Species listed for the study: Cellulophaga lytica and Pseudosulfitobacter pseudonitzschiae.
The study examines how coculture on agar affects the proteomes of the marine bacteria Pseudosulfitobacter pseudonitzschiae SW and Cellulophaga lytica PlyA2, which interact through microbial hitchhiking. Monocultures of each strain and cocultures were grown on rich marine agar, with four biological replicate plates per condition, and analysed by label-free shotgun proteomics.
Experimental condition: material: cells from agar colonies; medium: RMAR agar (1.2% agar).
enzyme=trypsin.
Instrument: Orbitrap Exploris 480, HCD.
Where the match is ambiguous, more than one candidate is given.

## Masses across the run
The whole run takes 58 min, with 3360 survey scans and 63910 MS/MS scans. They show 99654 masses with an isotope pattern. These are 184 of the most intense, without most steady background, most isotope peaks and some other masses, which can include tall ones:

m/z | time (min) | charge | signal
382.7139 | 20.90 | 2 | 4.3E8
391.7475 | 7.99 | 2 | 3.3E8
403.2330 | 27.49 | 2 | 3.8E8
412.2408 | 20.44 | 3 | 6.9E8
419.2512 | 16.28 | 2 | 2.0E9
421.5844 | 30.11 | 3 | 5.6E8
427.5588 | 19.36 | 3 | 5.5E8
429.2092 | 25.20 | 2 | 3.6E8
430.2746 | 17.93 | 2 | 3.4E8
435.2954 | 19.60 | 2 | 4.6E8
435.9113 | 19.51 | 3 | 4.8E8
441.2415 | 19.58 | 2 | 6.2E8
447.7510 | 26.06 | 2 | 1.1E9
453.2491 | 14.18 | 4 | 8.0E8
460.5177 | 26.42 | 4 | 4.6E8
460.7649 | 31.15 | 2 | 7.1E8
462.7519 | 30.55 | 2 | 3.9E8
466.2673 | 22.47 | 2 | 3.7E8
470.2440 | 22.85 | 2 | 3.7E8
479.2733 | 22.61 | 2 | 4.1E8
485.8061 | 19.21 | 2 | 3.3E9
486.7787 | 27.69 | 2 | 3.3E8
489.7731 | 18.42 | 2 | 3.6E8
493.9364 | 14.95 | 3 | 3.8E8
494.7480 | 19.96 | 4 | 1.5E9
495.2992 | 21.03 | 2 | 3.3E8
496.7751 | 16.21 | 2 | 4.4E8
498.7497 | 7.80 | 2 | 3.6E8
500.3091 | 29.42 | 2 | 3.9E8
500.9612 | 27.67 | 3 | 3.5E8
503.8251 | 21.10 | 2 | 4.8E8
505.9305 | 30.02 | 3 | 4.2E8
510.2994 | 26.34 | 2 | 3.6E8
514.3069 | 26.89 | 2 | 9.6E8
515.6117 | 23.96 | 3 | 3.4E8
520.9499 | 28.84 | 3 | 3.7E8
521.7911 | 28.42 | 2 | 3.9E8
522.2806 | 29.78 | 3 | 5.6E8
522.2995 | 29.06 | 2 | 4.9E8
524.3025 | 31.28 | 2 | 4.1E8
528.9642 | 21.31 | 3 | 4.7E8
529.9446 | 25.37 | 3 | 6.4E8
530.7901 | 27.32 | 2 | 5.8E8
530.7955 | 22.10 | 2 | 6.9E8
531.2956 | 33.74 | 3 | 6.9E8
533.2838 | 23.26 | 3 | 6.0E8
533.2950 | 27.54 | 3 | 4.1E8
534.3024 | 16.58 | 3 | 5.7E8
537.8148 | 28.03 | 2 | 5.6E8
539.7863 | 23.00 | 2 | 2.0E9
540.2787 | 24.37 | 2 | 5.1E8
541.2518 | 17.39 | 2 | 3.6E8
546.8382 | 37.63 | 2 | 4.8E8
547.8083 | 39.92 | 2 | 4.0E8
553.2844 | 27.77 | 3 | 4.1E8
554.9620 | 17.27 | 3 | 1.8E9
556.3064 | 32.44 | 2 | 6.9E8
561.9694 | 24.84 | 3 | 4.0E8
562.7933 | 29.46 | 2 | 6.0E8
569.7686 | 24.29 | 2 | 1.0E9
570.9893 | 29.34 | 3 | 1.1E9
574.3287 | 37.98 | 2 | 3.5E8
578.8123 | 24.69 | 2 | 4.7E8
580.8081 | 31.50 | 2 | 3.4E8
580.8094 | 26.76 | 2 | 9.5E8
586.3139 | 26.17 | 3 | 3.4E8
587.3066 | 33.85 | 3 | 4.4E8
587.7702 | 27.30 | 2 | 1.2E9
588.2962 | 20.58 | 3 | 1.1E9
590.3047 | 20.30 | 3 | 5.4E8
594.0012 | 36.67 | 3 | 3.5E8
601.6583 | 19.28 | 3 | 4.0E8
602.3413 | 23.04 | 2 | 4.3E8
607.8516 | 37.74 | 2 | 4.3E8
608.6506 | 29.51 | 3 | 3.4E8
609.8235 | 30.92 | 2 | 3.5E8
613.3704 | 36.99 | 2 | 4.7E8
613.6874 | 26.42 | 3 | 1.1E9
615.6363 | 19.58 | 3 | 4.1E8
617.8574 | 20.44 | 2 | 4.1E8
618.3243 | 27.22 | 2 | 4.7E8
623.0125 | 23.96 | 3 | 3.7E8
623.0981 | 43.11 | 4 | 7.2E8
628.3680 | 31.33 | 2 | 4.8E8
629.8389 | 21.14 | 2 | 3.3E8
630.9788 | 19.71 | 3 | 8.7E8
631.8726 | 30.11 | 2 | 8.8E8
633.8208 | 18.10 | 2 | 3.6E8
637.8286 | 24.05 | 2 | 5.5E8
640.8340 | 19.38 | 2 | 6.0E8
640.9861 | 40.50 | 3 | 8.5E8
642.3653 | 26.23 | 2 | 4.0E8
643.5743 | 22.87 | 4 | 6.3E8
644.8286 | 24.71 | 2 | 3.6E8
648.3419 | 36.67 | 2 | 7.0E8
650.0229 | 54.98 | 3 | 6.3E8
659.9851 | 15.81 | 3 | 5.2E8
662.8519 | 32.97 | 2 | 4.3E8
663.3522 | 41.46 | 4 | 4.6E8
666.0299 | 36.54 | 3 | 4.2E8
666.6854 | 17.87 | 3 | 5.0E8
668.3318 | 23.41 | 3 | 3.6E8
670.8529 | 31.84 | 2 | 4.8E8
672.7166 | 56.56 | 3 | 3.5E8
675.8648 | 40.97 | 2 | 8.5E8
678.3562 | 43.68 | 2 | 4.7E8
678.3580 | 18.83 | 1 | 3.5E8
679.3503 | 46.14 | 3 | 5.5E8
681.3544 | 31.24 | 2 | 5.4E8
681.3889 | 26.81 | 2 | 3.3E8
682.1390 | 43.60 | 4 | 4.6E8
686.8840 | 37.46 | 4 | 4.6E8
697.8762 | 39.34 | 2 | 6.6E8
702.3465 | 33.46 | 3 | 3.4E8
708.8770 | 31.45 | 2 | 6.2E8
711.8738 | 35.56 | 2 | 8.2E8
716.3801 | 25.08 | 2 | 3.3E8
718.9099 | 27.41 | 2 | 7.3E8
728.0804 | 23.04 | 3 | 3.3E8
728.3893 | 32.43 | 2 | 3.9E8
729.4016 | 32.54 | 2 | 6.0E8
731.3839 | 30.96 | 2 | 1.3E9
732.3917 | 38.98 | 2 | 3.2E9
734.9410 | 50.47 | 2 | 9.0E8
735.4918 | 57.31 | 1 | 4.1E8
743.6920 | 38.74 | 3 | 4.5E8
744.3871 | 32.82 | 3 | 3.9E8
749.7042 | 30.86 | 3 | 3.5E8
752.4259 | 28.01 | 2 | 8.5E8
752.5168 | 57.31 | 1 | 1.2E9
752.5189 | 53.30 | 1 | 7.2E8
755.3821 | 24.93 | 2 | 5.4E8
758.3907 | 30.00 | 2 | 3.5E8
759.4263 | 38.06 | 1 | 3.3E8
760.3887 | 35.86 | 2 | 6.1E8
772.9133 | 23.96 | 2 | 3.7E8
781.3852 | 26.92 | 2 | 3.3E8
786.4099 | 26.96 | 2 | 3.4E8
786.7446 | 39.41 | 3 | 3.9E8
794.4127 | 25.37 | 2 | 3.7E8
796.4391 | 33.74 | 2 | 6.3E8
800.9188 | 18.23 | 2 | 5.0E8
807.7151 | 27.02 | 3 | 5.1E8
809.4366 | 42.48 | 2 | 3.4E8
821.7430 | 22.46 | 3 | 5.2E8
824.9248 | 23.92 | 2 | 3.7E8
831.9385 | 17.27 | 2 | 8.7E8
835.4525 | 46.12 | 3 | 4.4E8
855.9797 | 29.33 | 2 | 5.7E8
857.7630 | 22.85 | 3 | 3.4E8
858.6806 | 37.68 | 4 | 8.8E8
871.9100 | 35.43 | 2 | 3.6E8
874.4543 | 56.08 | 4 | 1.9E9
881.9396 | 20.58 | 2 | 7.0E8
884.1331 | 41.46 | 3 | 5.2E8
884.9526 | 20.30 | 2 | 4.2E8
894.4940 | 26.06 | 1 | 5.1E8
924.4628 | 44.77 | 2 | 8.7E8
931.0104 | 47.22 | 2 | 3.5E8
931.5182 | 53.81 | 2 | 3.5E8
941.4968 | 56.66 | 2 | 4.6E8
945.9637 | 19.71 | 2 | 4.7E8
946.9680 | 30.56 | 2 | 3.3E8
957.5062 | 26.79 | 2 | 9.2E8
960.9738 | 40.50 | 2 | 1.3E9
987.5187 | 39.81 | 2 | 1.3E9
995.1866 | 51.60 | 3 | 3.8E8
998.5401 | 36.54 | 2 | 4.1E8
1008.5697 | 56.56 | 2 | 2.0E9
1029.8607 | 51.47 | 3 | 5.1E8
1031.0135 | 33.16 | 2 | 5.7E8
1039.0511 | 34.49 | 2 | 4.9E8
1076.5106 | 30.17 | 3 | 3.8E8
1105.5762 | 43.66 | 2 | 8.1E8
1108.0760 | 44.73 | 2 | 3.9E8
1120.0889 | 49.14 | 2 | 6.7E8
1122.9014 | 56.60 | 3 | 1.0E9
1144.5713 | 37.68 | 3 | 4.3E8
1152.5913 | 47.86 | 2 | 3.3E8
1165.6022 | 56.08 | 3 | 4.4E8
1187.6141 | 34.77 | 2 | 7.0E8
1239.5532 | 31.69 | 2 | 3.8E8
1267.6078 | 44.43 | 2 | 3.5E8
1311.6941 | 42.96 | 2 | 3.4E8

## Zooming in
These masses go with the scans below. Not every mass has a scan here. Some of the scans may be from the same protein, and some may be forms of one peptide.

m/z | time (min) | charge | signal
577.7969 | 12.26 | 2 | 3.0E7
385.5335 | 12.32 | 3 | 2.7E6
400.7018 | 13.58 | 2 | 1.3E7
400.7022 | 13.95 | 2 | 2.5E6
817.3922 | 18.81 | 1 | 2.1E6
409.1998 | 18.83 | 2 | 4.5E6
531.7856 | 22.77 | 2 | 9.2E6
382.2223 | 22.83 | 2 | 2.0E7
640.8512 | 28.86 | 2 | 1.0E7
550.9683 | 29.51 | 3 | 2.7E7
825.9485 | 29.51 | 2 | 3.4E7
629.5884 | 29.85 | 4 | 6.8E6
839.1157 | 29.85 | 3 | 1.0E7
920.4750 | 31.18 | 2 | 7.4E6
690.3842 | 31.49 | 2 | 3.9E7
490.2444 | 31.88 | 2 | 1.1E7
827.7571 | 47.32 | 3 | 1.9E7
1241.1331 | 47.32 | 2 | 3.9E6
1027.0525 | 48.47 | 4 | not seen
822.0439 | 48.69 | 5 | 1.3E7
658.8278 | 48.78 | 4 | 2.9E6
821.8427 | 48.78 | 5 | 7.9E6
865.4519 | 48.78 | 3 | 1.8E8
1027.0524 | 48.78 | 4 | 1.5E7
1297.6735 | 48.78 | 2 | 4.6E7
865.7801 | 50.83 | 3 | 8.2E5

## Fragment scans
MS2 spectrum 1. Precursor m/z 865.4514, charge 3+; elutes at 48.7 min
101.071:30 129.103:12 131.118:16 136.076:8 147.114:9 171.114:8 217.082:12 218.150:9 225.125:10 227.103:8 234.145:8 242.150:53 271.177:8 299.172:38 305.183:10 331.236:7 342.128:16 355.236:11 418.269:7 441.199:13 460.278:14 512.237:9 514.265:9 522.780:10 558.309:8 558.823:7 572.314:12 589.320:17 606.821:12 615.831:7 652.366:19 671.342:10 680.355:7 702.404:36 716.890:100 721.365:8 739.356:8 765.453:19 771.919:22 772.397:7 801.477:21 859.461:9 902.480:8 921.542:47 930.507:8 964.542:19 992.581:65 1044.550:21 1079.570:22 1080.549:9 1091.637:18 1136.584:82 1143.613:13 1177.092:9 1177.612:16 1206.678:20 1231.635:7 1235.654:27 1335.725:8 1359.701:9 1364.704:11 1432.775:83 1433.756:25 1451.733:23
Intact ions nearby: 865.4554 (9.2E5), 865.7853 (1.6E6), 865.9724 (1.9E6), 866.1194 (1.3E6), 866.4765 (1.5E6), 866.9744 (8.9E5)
Top candidate: IQLNDKFANVSEVGDYVLEEIAK (0.99)
Marked peaks: imm Q at 101.071, y1-H2O at 129.103, imm Y at 136.076, y1 at 147.114, SE internal at 217.082, y2 at 218.150, b2-NH3 at 225.125, b2 at 242.150, y3 at 331.236, b3 at 355.236, y4 at 460.278, b9-NH3++ at 514.265, b9++ at 522.780, b10++ at 572.314, y5 at 589.320, b11-H2O++ at 606.821, b11++ at 615.831, b12-H2O++ at 671.342, b12++ at 680.355, y6 at 702.404, b13-NH3++ at 721.365, y7 at 801.477, b7 at 859.461, b8 at 930.507, y8 at 964.542, b9 at 1044.550, y9 at 1079.570, y10 at 1136.584, b10 at 1143.613, y21++ at 1177.092, y11 at 1235.654, b12 at 1359.701, y12 at 1364.704, y13 at 1451.733
Likely interfering peptide: LGQPEDVAGVISFLASK, charge 2, m/z 865.97; its peaks: b2 at 171.114, y2 at 234.145, b3 at 299.172, y3 at 305.183, y4 at 418.269, y6 at 652.366, y7 at 765.453, y9 at 921.542, y10 at 992.581, y12 at 1206.678, y13 at 1335.725, y14 at 1432.775

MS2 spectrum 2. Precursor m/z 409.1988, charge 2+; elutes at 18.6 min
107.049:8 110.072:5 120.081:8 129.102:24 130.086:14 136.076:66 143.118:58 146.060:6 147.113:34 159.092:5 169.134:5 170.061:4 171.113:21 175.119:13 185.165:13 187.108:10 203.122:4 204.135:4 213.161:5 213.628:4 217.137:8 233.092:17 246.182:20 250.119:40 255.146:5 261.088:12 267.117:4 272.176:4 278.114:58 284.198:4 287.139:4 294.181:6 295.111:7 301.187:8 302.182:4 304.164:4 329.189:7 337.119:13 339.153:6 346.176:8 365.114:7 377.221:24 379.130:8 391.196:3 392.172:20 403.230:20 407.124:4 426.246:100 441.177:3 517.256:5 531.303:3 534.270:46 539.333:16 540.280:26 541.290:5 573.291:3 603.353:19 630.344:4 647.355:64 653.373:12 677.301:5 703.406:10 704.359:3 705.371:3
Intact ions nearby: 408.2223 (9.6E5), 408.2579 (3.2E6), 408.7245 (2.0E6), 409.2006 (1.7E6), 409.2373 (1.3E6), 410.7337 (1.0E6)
Top candidate: GGYYMVK (0.95)
Marked peaks: y1-H2O at 129.102, y1-NH3 at 130.086, imm Y at 136.076, y1 at 147.113, y2 at 246.182, a3 at 250.119, b3 at 278.114, y3 at 377.221, b4 at 441.177, y4 at 540.280

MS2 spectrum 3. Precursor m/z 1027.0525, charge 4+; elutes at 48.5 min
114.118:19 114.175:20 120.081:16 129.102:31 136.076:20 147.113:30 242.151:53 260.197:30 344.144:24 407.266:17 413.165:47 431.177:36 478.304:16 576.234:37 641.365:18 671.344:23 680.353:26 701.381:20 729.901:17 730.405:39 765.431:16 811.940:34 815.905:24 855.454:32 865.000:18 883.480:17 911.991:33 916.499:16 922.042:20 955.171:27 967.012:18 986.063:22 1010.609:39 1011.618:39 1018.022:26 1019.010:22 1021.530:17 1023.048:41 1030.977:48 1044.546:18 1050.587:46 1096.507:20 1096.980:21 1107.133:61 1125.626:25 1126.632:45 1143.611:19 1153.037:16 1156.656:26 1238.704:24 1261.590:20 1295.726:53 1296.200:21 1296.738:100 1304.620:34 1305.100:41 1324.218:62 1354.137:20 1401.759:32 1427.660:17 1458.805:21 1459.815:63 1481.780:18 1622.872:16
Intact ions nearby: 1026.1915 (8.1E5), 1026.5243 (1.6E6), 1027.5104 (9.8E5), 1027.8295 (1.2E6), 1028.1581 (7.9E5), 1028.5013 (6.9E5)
Relative to scan 1, the neutral mass is about 1510.85 Da heavier. Shared peaks include that scan's b2, b9, b10, b12++ and y1.
Top candidate: IQLNDKFANVSEVGDYVLEEIAKKPQEVQSSITTALK (0.90)
Marked peaks: imm F at 120.081, y1-H2O at 129.102, imm Y at 136.076, y1 at 147.113, b2 at 242.151, y2 at 260.197, b12-H2O++ at 671.344, b12++ at 680.353, y13++ at 701.381, y14++ at 765.431, b15++ at 815.905, y16++ at 865.000, y18++ at 986.063, b9 at 1044.546, y19++ at 1050.587, y20++ at 1107.133, b10-H2O at 1125.626, b10 at 1143.611, y21++ at 1156.656, y23++ at 1295.726, y24++ at 1324.218, y13 at 1401.759, y27++ at 1481.780

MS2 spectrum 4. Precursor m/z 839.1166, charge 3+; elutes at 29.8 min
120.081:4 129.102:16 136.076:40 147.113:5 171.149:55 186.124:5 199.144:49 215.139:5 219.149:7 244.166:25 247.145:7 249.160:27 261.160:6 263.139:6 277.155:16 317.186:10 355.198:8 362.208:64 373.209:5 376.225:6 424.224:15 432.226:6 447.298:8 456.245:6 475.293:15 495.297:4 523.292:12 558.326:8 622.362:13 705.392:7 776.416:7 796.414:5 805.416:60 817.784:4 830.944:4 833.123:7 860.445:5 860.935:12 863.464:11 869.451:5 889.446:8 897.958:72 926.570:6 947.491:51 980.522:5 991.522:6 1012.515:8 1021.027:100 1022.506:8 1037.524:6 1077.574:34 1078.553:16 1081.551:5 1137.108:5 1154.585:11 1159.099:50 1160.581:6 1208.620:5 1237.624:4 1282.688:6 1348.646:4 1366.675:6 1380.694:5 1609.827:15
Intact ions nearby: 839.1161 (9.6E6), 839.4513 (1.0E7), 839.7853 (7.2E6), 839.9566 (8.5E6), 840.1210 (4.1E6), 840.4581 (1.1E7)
Top candidate: VVYIFVGQPTEKYQSAFGKEPK (0.99)
Marked peaks: imm F at 120.081, y1-H2O at 129.102, imm Y at 136.076, y1 at 147.113, a2 at 171.149, GK internal at 186.124, b2 at 199.144, FV-CO internal at 219.149, y2 at 244.166, FV internal at 247.145, YI-CO internal at 249.160, IF internal at 261.160, VY internal at 263.139, YI internal at 277.155, y3-H2O at 355.198, b3 at 362.208, y3 at 373.209, VYI internal at 376.225, YIF internal at 424.224, FVGQ internal at 432.226, a4 at 447.298, PTEK internal at 456.245, b4 at 475.293, VYIF internal at 523.292, y5 at 558.326, b5 at 622.362, y6 at 705.392, y14-H2O++ at 796.414, y14++ at 805.416, y15-H2O++ at 860.445, y15-NH3++ at 860.935, y8 at 863.464, y15++ at 869.451, y16-NH3++ at 889.446, y16++ at 897.958, y17++ at 947.491, y9 at 991.522, y18-NH3++ at 1012.515, y18++ at 1021.027, y19++ at 1077.574, y10 at 1154.585, y20++ at 1159.099, y11 at 1282.688, y14 at 1609.827

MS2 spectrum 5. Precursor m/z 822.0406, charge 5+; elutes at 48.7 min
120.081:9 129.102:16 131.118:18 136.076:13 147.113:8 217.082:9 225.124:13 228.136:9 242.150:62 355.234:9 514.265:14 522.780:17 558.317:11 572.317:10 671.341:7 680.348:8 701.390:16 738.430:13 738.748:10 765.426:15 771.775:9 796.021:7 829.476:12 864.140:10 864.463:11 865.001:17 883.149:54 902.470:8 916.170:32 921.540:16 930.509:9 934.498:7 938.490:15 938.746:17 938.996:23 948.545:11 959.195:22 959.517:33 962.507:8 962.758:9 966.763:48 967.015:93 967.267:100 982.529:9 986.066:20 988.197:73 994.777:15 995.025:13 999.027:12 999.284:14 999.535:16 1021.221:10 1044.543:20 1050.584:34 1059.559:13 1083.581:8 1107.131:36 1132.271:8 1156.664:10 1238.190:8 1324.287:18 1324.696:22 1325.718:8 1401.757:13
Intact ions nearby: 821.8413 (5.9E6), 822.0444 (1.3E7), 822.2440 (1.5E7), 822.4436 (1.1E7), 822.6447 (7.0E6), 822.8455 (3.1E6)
Top candidate: IQLNDKFANVSEVGDYVLEEIAKKPQEVQSSITTALK as its M+1 isotope (0.99)
Marked peaks: imm F at 120.081, y1-H2O at 129.102, imm Y at 136.076, y1 at 147.113, SE internal at 217.082, b2-NH3 at 225.124, LN internal at 228.136, b2 at 242.150, b3 at 355.234, b9-NH3++ at 514.265, b9++ at 522.780, b10++ at 572.317, b12-H2O++ at 671.341, b12++ at 680.348, y13++ at 701.390, y20+++ at 738.430, y14++ at 765.426, y15++ at 829.476, y23+++ at 864.140, y16++ at 865.001, y24+++ at 883.149, y25+++ at 916.170, y17++ at 921.540, b8 at 930.509, b25+++ at 934.498, y9 at 948.545, y26+++ at 959.195, y18++ at 986.066, y27+++ at 988.197, y28+++ at 1021.221, b9 at 1044.543, y19++ at 1050.584, y20++ at 1107.131, y21++ at 1156.664, y22++ at 1238.190, y13 at 1401.757

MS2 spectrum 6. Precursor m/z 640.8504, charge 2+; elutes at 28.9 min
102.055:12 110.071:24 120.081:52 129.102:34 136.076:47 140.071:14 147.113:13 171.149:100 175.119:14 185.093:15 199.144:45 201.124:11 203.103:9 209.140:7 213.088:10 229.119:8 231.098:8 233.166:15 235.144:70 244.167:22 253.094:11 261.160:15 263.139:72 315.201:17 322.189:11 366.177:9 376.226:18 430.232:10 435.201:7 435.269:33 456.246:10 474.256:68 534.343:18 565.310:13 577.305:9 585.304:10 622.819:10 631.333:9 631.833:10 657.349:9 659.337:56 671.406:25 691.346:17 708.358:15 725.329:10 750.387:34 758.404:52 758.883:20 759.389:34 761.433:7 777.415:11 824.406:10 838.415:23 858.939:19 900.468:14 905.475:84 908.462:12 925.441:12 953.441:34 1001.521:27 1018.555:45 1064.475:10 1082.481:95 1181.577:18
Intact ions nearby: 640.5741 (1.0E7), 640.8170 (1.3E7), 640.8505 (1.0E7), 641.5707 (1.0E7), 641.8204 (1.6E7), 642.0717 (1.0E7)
Top candidate: VYIFVGQPTEK (0.99)
Marked peaks: imm E at 102.055, imm F at 120.081, y1-H2O at 129.102, imm Y at 136.076, y1 at 147.113, a2 at 235.144, b2 at 263.139, b3 at 376.226, y4-H2O at 456.246, y4 at 474.256, y6 at 659.337, y7 at 758.404, y8 at 905.475, y9-NH3 at 1001.521, y9 at 1018.555

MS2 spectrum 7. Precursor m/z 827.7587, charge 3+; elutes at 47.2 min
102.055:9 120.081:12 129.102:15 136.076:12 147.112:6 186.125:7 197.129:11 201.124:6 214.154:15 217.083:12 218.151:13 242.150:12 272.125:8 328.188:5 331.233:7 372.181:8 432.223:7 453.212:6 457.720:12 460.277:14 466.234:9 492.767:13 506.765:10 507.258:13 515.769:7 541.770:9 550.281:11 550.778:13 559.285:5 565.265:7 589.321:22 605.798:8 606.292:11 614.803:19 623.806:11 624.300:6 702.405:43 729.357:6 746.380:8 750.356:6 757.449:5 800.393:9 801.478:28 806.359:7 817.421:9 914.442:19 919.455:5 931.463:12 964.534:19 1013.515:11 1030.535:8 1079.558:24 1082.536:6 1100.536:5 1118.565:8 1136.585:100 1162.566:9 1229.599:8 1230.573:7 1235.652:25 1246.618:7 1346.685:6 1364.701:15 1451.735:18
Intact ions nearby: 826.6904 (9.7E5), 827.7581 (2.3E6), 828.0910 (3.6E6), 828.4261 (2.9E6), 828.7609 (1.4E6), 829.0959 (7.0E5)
Against scan 1, this peptide measures about 113.08 Da lighter. Recurring here: that scan's y6, y7, y8, y9, y10, y11, y12 and y13. Shifted by that mass, divided by the ion's charge: scan 1's b3 to 242.150 (b2 here), b7 to 746.380 (b6 here), b8 to 817.421 (b7 here), b9 to 931.463 (b8 here), b9++ to 466.234 (b8++ here).
Top candidate: QLNDKFANVSEVGDYVLEEIAK (0.99)
Marked peaks: imm E at 102.055, imm F at 120.081, y1-H2O at 129.102, imm Y at 136.076, y1 at 147.112, y2-NH3 at 201.124, a2 at 214.154, SE internal at 217.083, y2 at 218.151, b2 at 242.150, VGD internal at 272.125, y3 at 331.233, FANV internal at 432.223, b4-H2O at 453.212, b8-NH3++ at 457.720, y4 at 460.277, b8++ at 466.234, b9-H2O++ at 506.765, b9-NH3++ at 507.258, b9++ at 515.769, b10-H2O++ at 550.281, b10-NH3++ at 550.778, b10++ at 559.285, y5 at 589.321, b11-H2O++ at 614.803, b11++ at 623.806, y6 at 702.405, b6-NH3 at 729.357, b6 at 746.380, b14-H2O++ at 750.356, b7-NH3 at 800.393, y7 at 801.478, b7 at 817.421, b8-NH3 at 914.442, b8 at 931.463, y8 at 964.534, b9-NH3 at 1013.515, b9 at 1030.535, y9 at 1079.558, b10-NH3 at 1100.536, y10-H2O at 1118.565, y10 at 1136.585, b11-NH3 at 1229.599, y11 at 1235.652, b11 at 1246.618, y12-H2O at 1346.685, y12 at 1364.701, y13 at 1451.735

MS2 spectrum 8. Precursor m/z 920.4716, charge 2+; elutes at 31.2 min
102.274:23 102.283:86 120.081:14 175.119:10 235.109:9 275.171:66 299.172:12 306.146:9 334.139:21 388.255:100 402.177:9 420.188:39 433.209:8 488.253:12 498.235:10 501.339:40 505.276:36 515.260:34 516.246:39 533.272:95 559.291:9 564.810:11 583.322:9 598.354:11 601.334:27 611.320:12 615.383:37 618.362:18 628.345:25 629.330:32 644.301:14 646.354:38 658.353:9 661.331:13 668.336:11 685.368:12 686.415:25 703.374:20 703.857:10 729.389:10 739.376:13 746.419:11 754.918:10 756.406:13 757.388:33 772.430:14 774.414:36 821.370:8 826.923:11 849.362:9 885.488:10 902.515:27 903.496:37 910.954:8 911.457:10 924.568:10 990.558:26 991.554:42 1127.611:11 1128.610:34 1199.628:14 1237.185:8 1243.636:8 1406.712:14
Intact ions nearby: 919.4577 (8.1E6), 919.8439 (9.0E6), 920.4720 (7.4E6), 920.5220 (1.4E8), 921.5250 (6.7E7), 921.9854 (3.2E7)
Top candidate: DSEPLVANELPNATEIK (0.50)
Marked peaks: y6-NH3 at 658.353, y14-NH3++ at 746.419, y14++ at 754.918, y7 at 772.430, y8 at 885.488, p-H2O++ at 911.457, y10 at 1128.610, y11 at 1199.628

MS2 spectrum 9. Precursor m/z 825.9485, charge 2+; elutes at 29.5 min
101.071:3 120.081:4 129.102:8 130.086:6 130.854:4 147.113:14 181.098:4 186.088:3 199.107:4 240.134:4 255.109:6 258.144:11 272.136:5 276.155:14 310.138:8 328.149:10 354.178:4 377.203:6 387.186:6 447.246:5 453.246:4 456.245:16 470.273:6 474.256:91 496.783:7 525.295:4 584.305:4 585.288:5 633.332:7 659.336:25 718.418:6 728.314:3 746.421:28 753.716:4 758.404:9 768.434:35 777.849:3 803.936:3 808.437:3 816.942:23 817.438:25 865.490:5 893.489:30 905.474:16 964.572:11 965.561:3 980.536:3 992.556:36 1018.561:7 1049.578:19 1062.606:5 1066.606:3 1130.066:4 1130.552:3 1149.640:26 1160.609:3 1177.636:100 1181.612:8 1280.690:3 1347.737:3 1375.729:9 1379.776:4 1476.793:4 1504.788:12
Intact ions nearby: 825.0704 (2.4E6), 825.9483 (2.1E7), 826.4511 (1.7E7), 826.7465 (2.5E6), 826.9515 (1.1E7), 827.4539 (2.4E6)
Against scan 6, this peptide measures about 370.20 Da heavier. Shared peaks include that scan's y1, y4, y6, y7, y8 and y9. Moved by the same mass: that scan's b2 to 633.332 (b5 here), b3 to 746.421 (b6 here).
Top candidate: DRVVYIFVGQPTEK (0.99)
Marked peaks: imm Q at 101.071, imm F at 120.081, y1-H2O at 129.102, y1-NH3 at 130.086, y1 at 147.113, PT-H2O internal at 181.098, GQ internal at 186.088, PT internal at 199.107, b2-NH3 at 255.109, y2-H2O at 258.144, b2 at 272.136, y2 at 276.155, PTE-H2O internal at 310.138, PTE internal at 328.149, b3-NH3 at 354.178, y3 at 377.203, b7++ at 447.246, y4-H2O at 456.245, b4 at 470.273, y4 at 474.256, b8++ at 496.783, b9++ at 525.295, y5-H2O at 584.305, y5-NH3 at 585.288, b5 at 633.332, y6 at 659.336, b6 at 746.421, y7 at 758.404, y13++ at 768.434, p-H2O++ at 816.942, p-NH3++ at 817.438, a7 at 865.490, b7 at 893.489, y8 at 905.474, b8 at 992.556, y9 at 1018.561, b9 at 1049.578, a10 at 1149.640, b10-NH3 at 1160.609, b10 at 1177.636, y10 at 1181.612, y11 at 1280.690, a12 at 1347.737, b12 at 1375.729, a13 at 1476.793, b13 at 1504.788

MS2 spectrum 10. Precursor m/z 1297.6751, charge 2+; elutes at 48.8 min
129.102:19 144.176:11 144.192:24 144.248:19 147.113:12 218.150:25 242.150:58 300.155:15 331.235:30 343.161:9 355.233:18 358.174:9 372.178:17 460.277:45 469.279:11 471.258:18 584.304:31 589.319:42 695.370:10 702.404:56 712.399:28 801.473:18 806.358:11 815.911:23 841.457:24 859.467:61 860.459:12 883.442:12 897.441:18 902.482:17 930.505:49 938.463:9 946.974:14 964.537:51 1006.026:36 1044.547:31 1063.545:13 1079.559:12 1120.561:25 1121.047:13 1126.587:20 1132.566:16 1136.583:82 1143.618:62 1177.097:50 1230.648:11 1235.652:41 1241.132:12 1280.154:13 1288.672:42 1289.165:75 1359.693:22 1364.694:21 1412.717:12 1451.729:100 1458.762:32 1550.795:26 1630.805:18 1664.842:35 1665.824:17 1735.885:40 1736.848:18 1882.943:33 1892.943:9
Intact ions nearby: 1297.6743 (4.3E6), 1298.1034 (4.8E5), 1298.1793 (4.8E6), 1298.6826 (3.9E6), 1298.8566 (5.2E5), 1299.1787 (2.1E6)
The same neutral mass as scan 1, at another charge and at about the same time. Shared peaks include scan 1's y7, y8, y9, y10, y11, y12, y13 and y21++.
Top candidate: IQLNDKFANVSEVGDYVLEEIAK (0.99)
Marked peaks: y1-H2O at 129.102, y1 at 147.113, y2 at 218.150, b2 at 242.150, y3 at 331.235, LND internal at 343.161, b3 at 355.233, NDK internal at 358.174, LEE internal at 372.178, y4 at 460.277, b4 at 469.279, LNDK internal at 471.258, b5 at 584.304, y5 at 589.319, b6-NH3 at 695.370, y6 at 702.404, b6 at 712.399, y7 at 801.473, b15++ at 815.911, b7-H2O at 841.457, b7 at 859.467, b16++ at 897.441, b8 at 930.505, b17-NH3++ at 938.463, b17++ at 946.974, y8 at 964.537, y18++ at 1006.026, b9 at 1044.547, y19++ at 1063.545, y9 at 1079.559, y20++ at 1120.561, b10-NH3 at 1126.587, b20++ at 1132.566, y10 at 1136.583, b10 at 1143.618, y21++ at 1177.097, b11 at 1230.648, y11 at 1235.652, y22++ at 1241.132, p-H2O++ at 1288.672, p-NH3++ at 1289.165, b12 at 1359.693, y12 at 1364.694, y13 at 1451.729, b13 at 1458.762, y14 at 1550.795, b15 at 1630.805, y15 at 1664.842, y16 at 1735.885, y17 at 1882.943, b17 at 1892.943

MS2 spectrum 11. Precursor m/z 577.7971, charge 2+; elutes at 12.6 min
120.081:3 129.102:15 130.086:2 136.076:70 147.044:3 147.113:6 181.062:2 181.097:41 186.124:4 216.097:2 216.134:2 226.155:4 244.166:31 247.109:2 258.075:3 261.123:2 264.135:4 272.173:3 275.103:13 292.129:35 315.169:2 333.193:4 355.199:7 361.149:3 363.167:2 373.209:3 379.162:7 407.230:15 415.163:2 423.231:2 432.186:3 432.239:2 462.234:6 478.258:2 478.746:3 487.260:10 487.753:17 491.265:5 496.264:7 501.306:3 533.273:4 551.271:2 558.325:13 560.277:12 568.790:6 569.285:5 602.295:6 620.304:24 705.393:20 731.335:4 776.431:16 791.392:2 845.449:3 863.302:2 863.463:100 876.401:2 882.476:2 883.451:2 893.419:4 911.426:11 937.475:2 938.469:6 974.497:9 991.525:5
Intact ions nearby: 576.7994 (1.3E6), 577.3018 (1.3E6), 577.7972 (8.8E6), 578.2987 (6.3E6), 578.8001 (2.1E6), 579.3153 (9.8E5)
Relative to scan 4, the neutral mass is about 1360.75 Da lighter. Recurring here: that scan's y1, y2, y3, y5, y6, y8 and y9.
Top candidate: YQSAFGKEPK (0.99)
Marked peaks: imm F at 120.081, y1-H2O at 129.102, y1-NH3 at 130.086, imm Y at 136.076, y1 at 147.113, GK internal at 186.124, QS internal at 216.097, y2-H2O at 226.155, y2 at 244.166, a2 at 264.135, b2-NH3 at 275.103, b2 at 292.129, GKE internal at 315.169, FGK internal at 333.193, y3-H2O at 355.199, b3-H2O at 361.149, SAFG internal at 363.167, y3 at 373.209, b3 at 379.162, y8-H2O++ at 423.231, b4-H2O at 432.186, y8++ at 432.239, FGKE internal at 462.234, y9-H2O++ at 487.260, y9-NH3++ at 487.753, y9++ at 496.264, y4 at 501.306, y5 at 558.325, p-H2O++ at 568.790, p-NH3++ at 569.285, y6 at 705.393, y7 at 776.431, y8-H2O at 845.449, y8 at 863.463, b8-H2O at 893.419, b8 at 911.426, y9-NH3 at 974.497, y9 at 991.525

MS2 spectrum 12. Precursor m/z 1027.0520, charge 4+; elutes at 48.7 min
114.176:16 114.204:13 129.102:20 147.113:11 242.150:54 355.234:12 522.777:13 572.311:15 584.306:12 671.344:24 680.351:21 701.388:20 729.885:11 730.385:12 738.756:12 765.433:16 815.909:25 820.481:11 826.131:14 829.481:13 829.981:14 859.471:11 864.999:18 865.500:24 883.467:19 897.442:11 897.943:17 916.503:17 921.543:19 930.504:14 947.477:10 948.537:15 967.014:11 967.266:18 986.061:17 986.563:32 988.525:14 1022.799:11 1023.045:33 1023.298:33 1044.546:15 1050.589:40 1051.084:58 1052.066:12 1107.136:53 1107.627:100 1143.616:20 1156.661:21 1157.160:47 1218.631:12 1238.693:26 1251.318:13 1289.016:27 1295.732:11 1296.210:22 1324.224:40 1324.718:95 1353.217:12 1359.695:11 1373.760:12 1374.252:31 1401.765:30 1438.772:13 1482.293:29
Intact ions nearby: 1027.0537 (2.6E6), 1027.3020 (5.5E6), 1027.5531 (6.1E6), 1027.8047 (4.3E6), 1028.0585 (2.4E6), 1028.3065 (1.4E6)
Same precursor as scan 3 and at about the same time. Recurring here: that scan's y13++, y14++, y16++, y18++, y19++, y20++, y21++ and y24++.
Top candidate: IQLNDKFANVSEVGDYVLEEIAKKPQEVQSSITTALK (0.99)
Marked peaks: y1-H2O at 129.102, y1 at 147.113, b2 at 242.150, b3 at 355.234, b9++ at 522.777, b10++ at 572.311, b5 at 584.306, b12-H2O++ at 671.344, b12++ at 680.351, y13++ at 701.388, b13++ at 729.885, b13++ isotope at 730.385, y14++ at 765.433, b15++ at 815.909, y8 at 820.481, y15++ at 829.481, y15++ isotope at 829.981, b7 at 859.471, y16++ at 864.999, y16++ isotope at 865.500, b16++ at 897.442, b16++ isotope at 897.943, y17++ at 921.543, b8 at 930.504, y9 at 948.537, y18++ at 986.061, y18++ isotope at 986.563, p-NH3++++ at 1022.799, p-NH3++++ isotope at 1023.045, p-NH3++++ 2nd isotope at 1023.298, b9 at 1044.546, y19++ at 1050.589, y19++ isotope at 1051.084, y20++ at 1107.136, b10 at 1143.616, y21++ at 1156.661, y21++ isotope at 1157.160, y24++ at 1324.224, y24++ isotope at 1324.718, b12 at 1359.695, y25++ at 1373.760, y25++ isotope at 1374.252, y13 at 1401.765

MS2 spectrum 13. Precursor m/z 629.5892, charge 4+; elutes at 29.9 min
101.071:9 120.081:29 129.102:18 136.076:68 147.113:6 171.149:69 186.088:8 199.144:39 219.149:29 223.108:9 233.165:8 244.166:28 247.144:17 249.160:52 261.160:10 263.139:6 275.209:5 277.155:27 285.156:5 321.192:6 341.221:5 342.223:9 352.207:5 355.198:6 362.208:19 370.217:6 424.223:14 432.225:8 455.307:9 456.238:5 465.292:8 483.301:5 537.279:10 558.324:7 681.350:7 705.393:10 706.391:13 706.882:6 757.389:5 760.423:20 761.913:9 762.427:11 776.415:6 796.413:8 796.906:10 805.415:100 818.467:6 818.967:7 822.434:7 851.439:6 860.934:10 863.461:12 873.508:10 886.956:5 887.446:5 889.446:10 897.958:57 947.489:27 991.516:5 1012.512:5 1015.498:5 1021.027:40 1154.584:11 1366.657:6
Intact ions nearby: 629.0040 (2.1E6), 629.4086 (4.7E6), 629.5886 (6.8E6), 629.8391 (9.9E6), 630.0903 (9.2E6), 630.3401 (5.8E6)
The same neutral mass as scan 4, in a different charge state and at about the same time. Shared peaks include scan 4's y6, y8, y9, y10, y14++, y16++, y17++ and y18++.
Top candidate: VVYIFVGQPTEKYQSAFGKEPK (0.99)
Marked peaks: imm Q at 101.071, imm F at 120.081, y1-H2O at 129.102, imm Y at 136.076, y1 at 147.113, a2 at 171.149, GQ internal at 186.088, b2 at 199.144, FV-CO internal at 219.149, IF-CO internal at 233.165, y2 at 244.166, FV internal at 247.144, YI-CO internal at 249.160, IF internal at 261.160, VY internal at 263.139, YI internal at 277.155, VGQ internal at 285.156, y3-H2O at 355.198, b3 at 362.208, YIF internal at 424.223, FVGQ internal at 432.225, y14+++ at 537.279, y5 at 558.324, y6 at 705.393, y14-H2O++ at 796.413, y14-NH3++ at 796.906, y14++ at 805.415, y15-NH3++ at 860.934, y8 at 863.461, y16-NH3++ at 889.446, y16++ at 897.958, y17++ at 947.489, y9 at 991.516, y18-NH3++ at 1012.512, y18++ at 1021.027, y10 at 1154.584

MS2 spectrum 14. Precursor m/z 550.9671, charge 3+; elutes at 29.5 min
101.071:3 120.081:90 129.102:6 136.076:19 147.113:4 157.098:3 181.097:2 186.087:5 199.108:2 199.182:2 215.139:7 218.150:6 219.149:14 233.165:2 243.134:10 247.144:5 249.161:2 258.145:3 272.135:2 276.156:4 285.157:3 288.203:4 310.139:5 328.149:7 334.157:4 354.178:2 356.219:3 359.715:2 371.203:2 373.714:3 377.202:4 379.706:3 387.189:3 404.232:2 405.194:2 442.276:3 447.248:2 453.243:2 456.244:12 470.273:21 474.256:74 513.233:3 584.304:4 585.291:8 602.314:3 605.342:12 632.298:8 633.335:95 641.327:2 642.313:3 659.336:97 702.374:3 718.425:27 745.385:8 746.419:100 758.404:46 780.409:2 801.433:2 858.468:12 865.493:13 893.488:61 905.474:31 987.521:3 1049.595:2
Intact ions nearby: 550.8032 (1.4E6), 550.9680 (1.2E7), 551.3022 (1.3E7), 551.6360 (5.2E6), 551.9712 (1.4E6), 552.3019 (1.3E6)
The same neutral mass as scan 9, in a different charge state and at about the same time. The peaks in common include scan 9's b7++, y1, y2, y3, y4, y6, y7 and y8.
Top candidate: DRVVYIFVGQPTEK (0.99)
Marked peaks: imm Q at 101.071, imm F at 120.081, y1-H2O at 129.102, imm Y at 136.076, y1 at 147.113, VG internal at 157.098, PT-H2O internal at 181.097, GQ internal at 186.087, PT internal at 199.108, FV-CO internal at 219.149, FV internal at 247.144, y2-H2O at 258.145, b2 at 272.135, y2 at 276.156, VGQ internal at 285.157, PTE-H2O internal at 310.139, PTE internal at 328.149, b3-NH3 at 354.178, b3 at 371.203, b6++ at 373.714, y3 at 377.202, y7++ at 379.706, a4 at 442.276, b7++ at 447.248, y8++ at 453.243, y4-H2O at 456.244, b4 at 470.273, y4 at 474.256, y5-H2O at 584.304, y5-NH3 at 585.291, y5 at 602.314, a5 at 605.342, b5 at 633.335, y6-H2O at 641.327, y6-NH3 at 642.313, y6 at 659.336, a6 at 718.425, b6 at 746.419, y7 at 758.404, a7 at 865.493, b7 at 893.488, y8 at 905.474

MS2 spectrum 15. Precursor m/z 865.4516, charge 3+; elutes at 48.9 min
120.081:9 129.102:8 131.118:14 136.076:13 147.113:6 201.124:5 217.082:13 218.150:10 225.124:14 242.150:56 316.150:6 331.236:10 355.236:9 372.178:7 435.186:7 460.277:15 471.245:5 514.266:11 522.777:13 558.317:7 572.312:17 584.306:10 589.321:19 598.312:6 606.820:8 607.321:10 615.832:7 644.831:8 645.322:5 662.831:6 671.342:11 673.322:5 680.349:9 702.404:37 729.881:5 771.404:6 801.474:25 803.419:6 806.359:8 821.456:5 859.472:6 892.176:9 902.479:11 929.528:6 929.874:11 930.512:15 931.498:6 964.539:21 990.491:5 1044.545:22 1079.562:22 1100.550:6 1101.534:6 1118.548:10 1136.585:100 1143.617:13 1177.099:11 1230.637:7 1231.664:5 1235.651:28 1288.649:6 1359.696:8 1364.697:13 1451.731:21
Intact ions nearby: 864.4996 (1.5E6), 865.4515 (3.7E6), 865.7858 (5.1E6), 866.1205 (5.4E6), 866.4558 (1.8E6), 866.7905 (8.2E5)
Same precursor as scan 1 and at about the same time. Recurring here: scan 1's y7, y8, y9, y10, y11, y12, y13 and y21++.
Top candidate: IQLNDKFANVSEVGDYVLEEIAK (0.99)
Marked peaks: imm F at 120.081, y1-H2O at 129.102, imm Y at 136.076, y1 at 147.113, y2-NH3 at 201.124, SE internal at 217.082, y2 at 218.150, b2-NH3 at 225.124, b2 at 242.150, VSE internal at 316.150, y3 at 331.236, b3 at 355.236, LEE internal at 372.178, VGDY internal at 435.186, y4 at 460.277, VLEE internal at 471.245, b9-NH3++ at 514.266, b9++ at 522.777, b10++ at 572.312, b5 at 584.306, y5 at 589.321, b11-H2O++ at 606.820, b11-NH3++ at 607.321, b11++ at 615.832, b12-H2O++ at 671.342, b12++ at 680.349, y6 at 702.404, b13++ at 729.881, y7 at 801.474, b7 at 859.472, b8 at 930.512, y8 at 964.539, b9 at 1044.545, y9 at 1079.562, y10 at 1136.585, b10 at 1143.617, y21++ at 1177.099, b11 at 1230.637, y11 at 1235.651, b12 at 1359.696, y12 at 1364.697, y13 at 1451.731

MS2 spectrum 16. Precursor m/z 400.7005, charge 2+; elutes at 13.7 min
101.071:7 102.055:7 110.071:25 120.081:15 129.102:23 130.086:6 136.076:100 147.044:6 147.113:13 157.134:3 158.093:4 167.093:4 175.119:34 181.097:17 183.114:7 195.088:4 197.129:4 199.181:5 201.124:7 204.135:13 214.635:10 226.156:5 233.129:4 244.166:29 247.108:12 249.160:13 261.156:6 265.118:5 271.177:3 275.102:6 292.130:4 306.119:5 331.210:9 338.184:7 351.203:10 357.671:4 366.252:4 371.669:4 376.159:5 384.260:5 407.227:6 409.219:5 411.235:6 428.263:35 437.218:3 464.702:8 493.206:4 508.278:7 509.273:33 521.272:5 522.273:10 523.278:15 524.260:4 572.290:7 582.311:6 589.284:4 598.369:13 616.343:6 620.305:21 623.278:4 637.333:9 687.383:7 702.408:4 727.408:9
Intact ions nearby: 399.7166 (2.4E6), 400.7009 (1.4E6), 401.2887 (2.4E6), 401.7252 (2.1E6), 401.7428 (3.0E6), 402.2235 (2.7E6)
Against scan 11, this peptide measures about 354.19 Da lighter. Shared peaks include scan 11's b2 and y1. Shifted by that mass: that scan's y5 to 204.135 (y2 here), y6 to 351.203 (y3 here), y8 to 509.273 (y5 here), y9 to 637.333 (y6 here).
Top candidate: YQSAFGK (0.99)
Marked peaks: imm Q at 101.071, imm F at 120.081, y1-H2O at 129.102, y1-NH3 at 130.086, imm Y at 136.076, y1 at 147.113, y2 at 204.135, b2-NH3 at 275.102, b2 at 292.130, y3 at 351.203, y5 at 509.273, y6-NH3 at 620.305, y6 at 637.333
Likely interfering peptide: LQGHPTTHEGLPGVR, charge 4, m/z 400.47; its peaks: y1 at 175.119, y3 at 331.210, y4 at 428.263, y6 at 598.369, y7 at 727.408

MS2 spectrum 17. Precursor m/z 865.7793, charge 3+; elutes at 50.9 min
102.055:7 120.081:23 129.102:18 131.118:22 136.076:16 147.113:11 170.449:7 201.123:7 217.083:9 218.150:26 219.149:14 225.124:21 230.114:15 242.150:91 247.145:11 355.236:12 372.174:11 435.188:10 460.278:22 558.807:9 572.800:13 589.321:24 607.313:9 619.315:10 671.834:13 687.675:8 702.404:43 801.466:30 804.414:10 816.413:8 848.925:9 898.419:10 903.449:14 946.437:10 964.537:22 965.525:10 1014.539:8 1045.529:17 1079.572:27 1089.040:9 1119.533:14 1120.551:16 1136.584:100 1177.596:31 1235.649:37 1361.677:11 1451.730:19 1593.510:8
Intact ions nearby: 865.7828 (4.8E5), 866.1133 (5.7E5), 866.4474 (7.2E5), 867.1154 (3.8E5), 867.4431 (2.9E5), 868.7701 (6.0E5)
Against scan 10, this peptide measures about 0.98 Da heavier. The peaks in common include that scan's y5, y6, y7, y8, y9, y10, y11 and y13. Shifted by that mass, divided by the ion's charge: scan 10's b9 to 1045.529, y21++ to 1177.596.
Top candidate: IQLN(+0.98)DKFANVSEVGDYVLEEIAK (0.55) or IQLNDKFAN(+0.98)VSEVGDYVLEEIAK (0.40)
These differ only in where the modification sits.
Marked peaks for the first candidate: imm E at 102.055, imm F at 120.081, y1-H2O at 129.102, imm Y at 136.076, y1 at 147.113, y2-NH3 at 201.123, SE internal at 217.083, y2 at 218.150, b2-NH3 at 225.124, b2 at 242.150, b3 at 355.236, VGDY internal at 435.188, y4 at 460.278, b10++ at 572.800, y5 at 589.321, b11-H2O++ at 607.313, b12-H2O++ at 671.834, y6 at 702.404, y7 at 801.466, y8 at 964.537, b9 at 1045.529, y9 at 1079.572, y10 at 1136.584, y21++ at 1177.596, y11 at 1235.649, y13 at 1451.730

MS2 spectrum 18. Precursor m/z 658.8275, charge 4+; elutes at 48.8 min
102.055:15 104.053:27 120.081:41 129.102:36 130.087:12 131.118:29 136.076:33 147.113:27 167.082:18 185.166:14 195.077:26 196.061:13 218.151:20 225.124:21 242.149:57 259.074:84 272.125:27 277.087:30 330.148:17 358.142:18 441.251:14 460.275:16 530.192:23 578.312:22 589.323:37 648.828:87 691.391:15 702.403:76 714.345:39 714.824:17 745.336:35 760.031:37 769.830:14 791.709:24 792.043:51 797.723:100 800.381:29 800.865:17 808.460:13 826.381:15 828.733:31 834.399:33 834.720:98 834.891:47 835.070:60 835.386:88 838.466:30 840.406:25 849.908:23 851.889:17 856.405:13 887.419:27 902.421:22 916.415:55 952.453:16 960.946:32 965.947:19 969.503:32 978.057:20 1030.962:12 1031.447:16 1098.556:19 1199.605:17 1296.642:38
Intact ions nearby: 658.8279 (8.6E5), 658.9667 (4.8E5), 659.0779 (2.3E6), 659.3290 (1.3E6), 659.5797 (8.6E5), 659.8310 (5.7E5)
Against scan 10, this peptide measures about 37.95 Da heavier. Recurring here: that scan's b2, y1, y2, y4, y5 and y6. Shifted by that mass, divided by the ion's charge: that scan's b15++ to 834.891, b16++ to 916.415, b17++ to 965.947.
Top candidate: IQLNDKFANVSEVGDYVLEEIAK with a calcium ion in place of two protons (+37.947 Da); the site is not settled (0.90)
Marked peaks: imm E at 102.055, imm F at 120.081, y1-H2O at 129.102, y1-NH3 at 130.087, imm Y at 136.076, y1 at 147.113, y2 at 218.151, b2-NH3 at 225.124, b2 at 242.149, y4 at 460.275, y5 at 589.323, y6 at 702.403, y13++ at 745.336, y20+++ at 760.031, y21+++ at 797.723, b15-NH3++ at 826.381, b15++ at 834.891, b15++ isotope at 835.386, y22+++ at 840.406, y15++ at 851.889, y16++ at 887.419, b16++ at 916.415, y17-NH3++ at 952.453, y17++ at 960.946, b17++ at 965.947

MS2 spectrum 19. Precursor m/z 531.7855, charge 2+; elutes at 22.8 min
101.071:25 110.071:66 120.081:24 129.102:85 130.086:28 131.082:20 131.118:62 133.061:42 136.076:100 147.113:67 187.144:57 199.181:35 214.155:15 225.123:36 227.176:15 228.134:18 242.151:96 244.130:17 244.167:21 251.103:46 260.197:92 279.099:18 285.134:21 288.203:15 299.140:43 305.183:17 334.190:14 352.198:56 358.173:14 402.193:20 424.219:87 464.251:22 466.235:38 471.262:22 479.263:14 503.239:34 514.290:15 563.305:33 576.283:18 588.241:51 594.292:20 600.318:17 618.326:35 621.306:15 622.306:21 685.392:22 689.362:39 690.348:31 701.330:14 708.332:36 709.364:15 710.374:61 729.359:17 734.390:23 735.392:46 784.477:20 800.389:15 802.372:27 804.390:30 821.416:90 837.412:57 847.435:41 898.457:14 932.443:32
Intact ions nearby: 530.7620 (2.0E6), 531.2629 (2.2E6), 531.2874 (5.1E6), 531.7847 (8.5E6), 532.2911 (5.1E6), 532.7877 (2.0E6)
Top candidate: IQLNDKFAN (0.95)
Marked peaks: imm Q at 101.071, imm F at 120.081, y1 at 133.061, a2 at 214.155, b2-NH3 at 225.123, b2 at 242.151, NDK internal at 358.173, y8-H2O++ at 466.235, y4 at 479.263, y5-H2O at 576.283, y5 at 594.292, y6 at 708.332, y7-NH3 at 804.390, y7 at 821.416, y8-NH3 at 932.443

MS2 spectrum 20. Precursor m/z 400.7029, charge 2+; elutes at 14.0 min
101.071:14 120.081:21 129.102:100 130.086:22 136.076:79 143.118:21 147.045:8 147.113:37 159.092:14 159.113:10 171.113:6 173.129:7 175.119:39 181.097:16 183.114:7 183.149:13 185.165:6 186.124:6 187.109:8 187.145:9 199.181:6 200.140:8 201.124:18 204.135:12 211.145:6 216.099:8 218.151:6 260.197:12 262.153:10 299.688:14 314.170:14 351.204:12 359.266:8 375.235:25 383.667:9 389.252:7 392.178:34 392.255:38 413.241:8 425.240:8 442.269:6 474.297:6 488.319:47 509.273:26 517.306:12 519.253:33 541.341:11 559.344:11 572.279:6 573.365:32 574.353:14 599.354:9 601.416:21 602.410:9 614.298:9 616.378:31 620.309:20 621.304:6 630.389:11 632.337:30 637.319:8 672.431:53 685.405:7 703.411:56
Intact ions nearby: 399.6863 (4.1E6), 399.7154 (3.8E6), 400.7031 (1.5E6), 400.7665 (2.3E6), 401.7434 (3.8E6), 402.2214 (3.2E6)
The same precursor as scan 16 and at about the same time. Recurring here: scan 16's y1, y2, y3 and y5.
Top candidate: YQSAFGK (0.99)
Marked peaks: imm Q at 101.071, imm F at 120.081, y1-H2O at 129.102, y1-NH3 at 130.086, imm Y at 136.076, y1 at 147.113, y2-H2O at 186.124, y2-NH3 at 187.109, y2 at 204.135, y3 at 351.204, y5 at 509.273, y6-NH3 at 620.309

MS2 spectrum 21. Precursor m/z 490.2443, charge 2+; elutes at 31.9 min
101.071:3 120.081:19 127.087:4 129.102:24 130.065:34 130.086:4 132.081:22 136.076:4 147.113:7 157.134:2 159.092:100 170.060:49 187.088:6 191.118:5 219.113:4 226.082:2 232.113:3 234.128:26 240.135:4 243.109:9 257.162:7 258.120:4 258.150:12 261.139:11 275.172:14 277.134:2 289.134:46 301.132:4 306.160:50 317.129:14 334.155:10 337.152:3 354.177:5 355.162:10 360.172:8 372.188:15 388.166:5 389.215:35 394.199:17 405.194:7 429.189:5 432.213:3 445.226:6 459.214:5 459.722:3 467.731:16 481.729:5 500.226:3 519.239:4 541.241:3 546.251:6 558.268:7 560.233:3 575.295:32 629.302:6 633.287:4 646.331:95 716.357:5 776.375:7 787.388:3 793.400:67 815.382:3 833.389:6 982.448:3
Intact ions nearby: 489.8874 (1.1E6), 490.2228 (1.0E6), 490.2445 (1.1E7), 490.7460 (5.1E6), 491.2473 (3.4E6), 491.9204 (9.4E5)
Top candidate: WFAWNQK (0.99)
Marked peaks: imm Q at 101.071, imm F at 120.081, y1-H2O at 129.102, y1-NH3 at 130.086, y1 at 147.113, imm W at 159.092, FA-CO internal at 191.118, FA internal at 219.113, NQ internal at 243.109, y2-H2O at 257.162, y2 at 275.172, WN internal at 301.132, a2 at 306.160, b2 at 334.155, y3-NH3 at 372.188, y3 at 389.215, b3 at 405.194, WNQ internal at 429.189, p-NH3++ at 481.729, AWNQ internal at 500.226, FAWN internal at 519.239, y4-NH3 at 558.268, y4 at 575.295, y5-NH3 at 629.302, y5 at 646.331, y6-NH3 at 776.375, y6 at 793.400

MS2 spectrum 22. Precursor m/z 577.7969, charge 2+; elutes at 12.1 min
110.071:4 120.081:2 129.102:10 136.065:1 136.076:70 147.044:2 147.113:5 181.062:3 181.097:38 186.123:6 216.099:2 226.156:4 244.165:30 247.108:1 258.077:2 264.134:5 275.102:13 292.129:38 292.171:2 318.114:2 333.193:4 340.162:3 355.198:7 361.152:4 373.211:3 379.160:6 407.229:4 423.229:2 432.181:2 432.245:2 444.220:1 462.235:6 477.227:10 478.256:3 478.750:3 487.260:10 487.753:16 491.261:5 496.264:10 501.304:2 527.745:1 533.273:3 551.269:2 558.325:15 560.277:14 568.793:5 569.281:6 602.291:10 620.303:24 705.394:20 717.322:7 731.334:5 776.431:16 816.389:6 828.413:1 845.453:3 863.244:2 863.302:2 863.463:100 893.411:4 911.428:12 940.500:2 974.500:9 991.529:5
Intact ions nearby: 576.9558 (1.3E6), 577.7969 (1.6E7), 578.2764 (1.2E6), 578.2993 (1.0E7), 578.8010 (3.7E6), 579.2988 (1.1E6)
Same precursor as scan 11. The peaks in common include that scan's y3, y4, y5, y6, y7, y8, y9 and y9++.
Top candidate: YQSAFGKEPK (0.99)
Marked peaks: imm F at 120.081, y1-H2O at 129.102, imm Y at 136.076, y1 at 147.113, GK internal at 186.123, QS internal at 216.099, y2-H2O at 226.156, y2 at 244.165, a2 at 264.134, b2-NH3 at 275.102, b2 at 292.129, FGK internal at 333.193, y3-H2O at 355.198, b3-H2O at 361.152, y3 at 373.211, b3 at 379.160, y8-H2O++ at 423.229, FGKE internal at 462.235, y9-H2O++ at 487.260, y9-NH3++ at 487.753, y9++ at 496.264, y4 at 501.304, y5 at 558.325, p-H2O++ at 568.793, p-NH3++ at 569.281, y6 at 705.394, y7 at 776.431, y8-H2O at 845.453, y8 at 863.463, b8-H2O at 893.411, b8 at 911.428, y9-NH3 at 974.500, y9 at 991.529
Likely interfering peptide: TTHVDYYTR, charge 2, m/z 578.27; its peaks: b3 at 340.162, y4 at 602.291, b6 at 717.322, y6 at 816.389

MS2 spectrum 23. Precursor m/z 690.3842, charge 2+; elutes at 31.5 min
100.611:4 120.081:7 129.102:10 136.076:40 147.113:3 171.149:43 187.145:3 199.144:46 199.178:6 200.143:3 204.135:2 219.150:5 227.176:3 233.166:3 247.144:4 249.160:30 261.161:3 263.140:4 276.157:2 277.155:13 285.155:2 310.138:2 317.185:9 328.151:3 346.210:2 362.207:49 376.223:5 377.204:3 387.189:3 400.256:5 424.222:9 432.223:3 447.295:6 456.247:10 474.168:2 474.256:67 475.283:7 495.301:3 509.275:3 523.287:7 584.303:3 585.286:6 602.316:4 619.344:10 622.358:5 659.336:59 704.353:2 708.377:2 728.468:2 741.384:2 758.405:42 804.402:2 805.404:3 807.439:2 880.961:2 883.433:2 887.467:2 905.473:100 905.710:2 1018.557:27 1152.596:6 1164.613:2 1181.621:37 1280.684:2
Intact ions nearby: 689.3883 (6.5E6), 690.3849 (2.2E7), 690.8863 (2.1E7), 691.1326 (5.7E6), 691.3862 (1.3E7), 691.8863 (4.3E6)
Against scan 6, this peptide measures about 99.07 Da heavier. The peaks in common include scan 6's y1, y4, y6, y7, y8 and y9. Shifted by that mass: that scan's b2 to 362.207 (b3 here).
Top candidate: VVYIFVGQPTEK (0.99)
Marked peaks: imm F at 120.081, y1-H2O at 129.102, imm Y at 136.076, y1 at 147.113, a2 at 171.149, b2 at 199.144, FV-CO internal at 219.150, IF-CO internal at 233.166, FV internal at 247.144, YI-CO internal at 249.160, IF internal at 261.161, VY internal at 263.140, y2 at 276.157, YI internal at 277.155, VGQ internal at 285.155, PTE-H2O internal at 310.138, PTE internal at 328.151, b3 at 362.207, VYI internal at 376.223, y3 at 377.204, YIF internal at 424.222, FVGQ internal at 432.223, y4-H2O at 456.247, y4 at 474.256, y5-H2O at 584.303, y5-NH3 at 585.286, y5 at 602.316, b5 at 622.358, y6 at 659.336, y7-NH3 at 741.384, y7 at 758.405, y8-H2O at 887.467, y8 at 905.473, y9 at 1018.557, y10 at 1181.621, y11 at 1280.684

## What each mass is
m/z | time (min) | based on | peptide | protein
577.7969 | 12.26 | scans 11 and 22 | YQSAFGKEPK | Biopolymer transport protein ExbD/TolR (F0RC18)
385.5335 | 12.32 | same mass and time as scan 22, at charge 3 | YQSAFGKEPK | Biopolymer transport protein ExbD/TolR (F0RC18)
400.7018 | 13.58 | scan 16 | YQSAFGK | Biopolymer transport protein ExbD/TolR (F0RC18)
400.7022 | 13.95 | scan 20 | YQSAFGK | Biopolymer transport protein ExbD/TolR (F0RC18)
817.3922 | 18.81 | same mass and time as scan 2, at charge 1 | GGYYMVK | YCII-related protein (F0RHC1)
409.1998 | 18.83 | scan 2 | GGYYMVK | YCII-related protein (F0RHC1)
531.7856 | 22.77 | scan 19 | IQLNDKFAN | Biopolymer transport protein ExbD/TolR (F0RC18)
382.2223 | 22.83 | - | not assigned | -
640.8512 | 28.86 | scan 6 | VYIFVGQPTEK | Biopolymer transport protein ExbD/TolR (F0RC18)
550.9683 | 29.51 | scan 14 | DRVVYIFVGQPTEK | Biopolymer transport protein ExbD/TolR (F0RC18)
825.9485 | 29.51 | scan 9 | DRVVYIFVGQPTEK | Biopolymer transport protein ExbD/TolR (F0RC18)
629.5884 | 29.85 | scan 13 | VVYIFVGQPTEKYQSAFGKEPK | Biopolymer transport protein ExbD/TolR (F0RC18)
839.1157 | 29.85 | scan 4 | VVYIFVGQPTEKYQSAFGKEPK | Biopolymer transport protein ExbD/TolR (F0RC18)
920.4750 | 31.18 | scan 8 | DSEPLVANELPNATEIK (uncertain) | Biopolymer transport protein ExbD/TolR (F0RC18), if the peptide is right
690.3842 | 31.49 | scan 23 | VVYIFVGQPTEK | Biopolymer transport protein ExbD/TolR (F0RC18)
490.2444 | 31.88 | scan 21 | WFAWNQK | YCII-related protein (F0RHC1)
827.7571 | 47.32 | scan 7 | QLNDKFANVSEVGDYVLEEIAK | Biopolymer transport protein ExbD/TolR (F0RC18)
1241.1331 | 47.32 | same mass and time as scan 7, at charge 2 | QLNDKFANVSEVGDYVLEEIAK | Biopolymer transport protein ExbD/TolR (F0RC18)
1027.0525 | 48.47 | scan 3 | IQLNDKFANVSEVGDYVLEEIAKKPQEVQSSITTALK | Biopolymer transport protein ExbD/TolR (F0RC18)
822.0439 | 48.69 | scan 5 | IQLNDKFANVSEVGDYVLEEIAKKPQEVQSSITTALK as its M+1 isotope | Biopolymer transport protein ExbD/TolR (F0RC18)
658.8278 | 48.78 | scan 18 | IQLNDKFANVSEVGDYVLEEIAK + a calcium ion in place of two protons (+37.947 Da) (site open) | Biopolymer transport protein ExbD/TolR (F0RC18)
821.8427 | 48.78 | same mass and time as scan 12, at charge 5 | IQLNDKFANVSEVGDYVLEEIAKKPQEVQSSITTALK | Biopolymer transport protein ExbD/TolR (F0RC18)
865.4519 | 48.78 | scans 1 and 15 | IQLNDKFANVSEVGDYVLEEIAK | Biopolymer transport protein ExbD/TolR (F0RC18)
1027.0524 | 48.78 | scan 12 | IQLNDKFANVSEVGDYVLEEIAKKPQEVQSSITTALK | Biopolymer transport protein ExbD/TolR (F0RC18)
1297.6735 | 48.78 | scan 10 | IQLNDKFANVSEVGDYVLEEIAK | Biopolymer transport protein ExbD/TolR (F0RC18)
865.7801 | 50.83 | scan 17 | IQLN(+0.98)DKFANVSEVGDYVLEEIAK (site uncertain) | Biopolymer transport protein ExbD/TolR (F0RC18)

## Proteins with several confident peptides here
- Scans 1, 3, 4, 5, 6, 7, 9, 10, 11, 12, 13, 14, 15, 16, 17, 18, 19, 20, 22 and 23: 10 peptides of Biopolymer transport protein ExbD/TolR (Celly_1829, F0RC18). These scans cover residues 61-121 of its 160 residues. Scan 8 may belong here too.
- Scans 2 and 21: 2 peptides of YCII-related protein (Celly_1335, F0RHC1). These scans cover residues 30-36 and 76-82 of its 116 residues.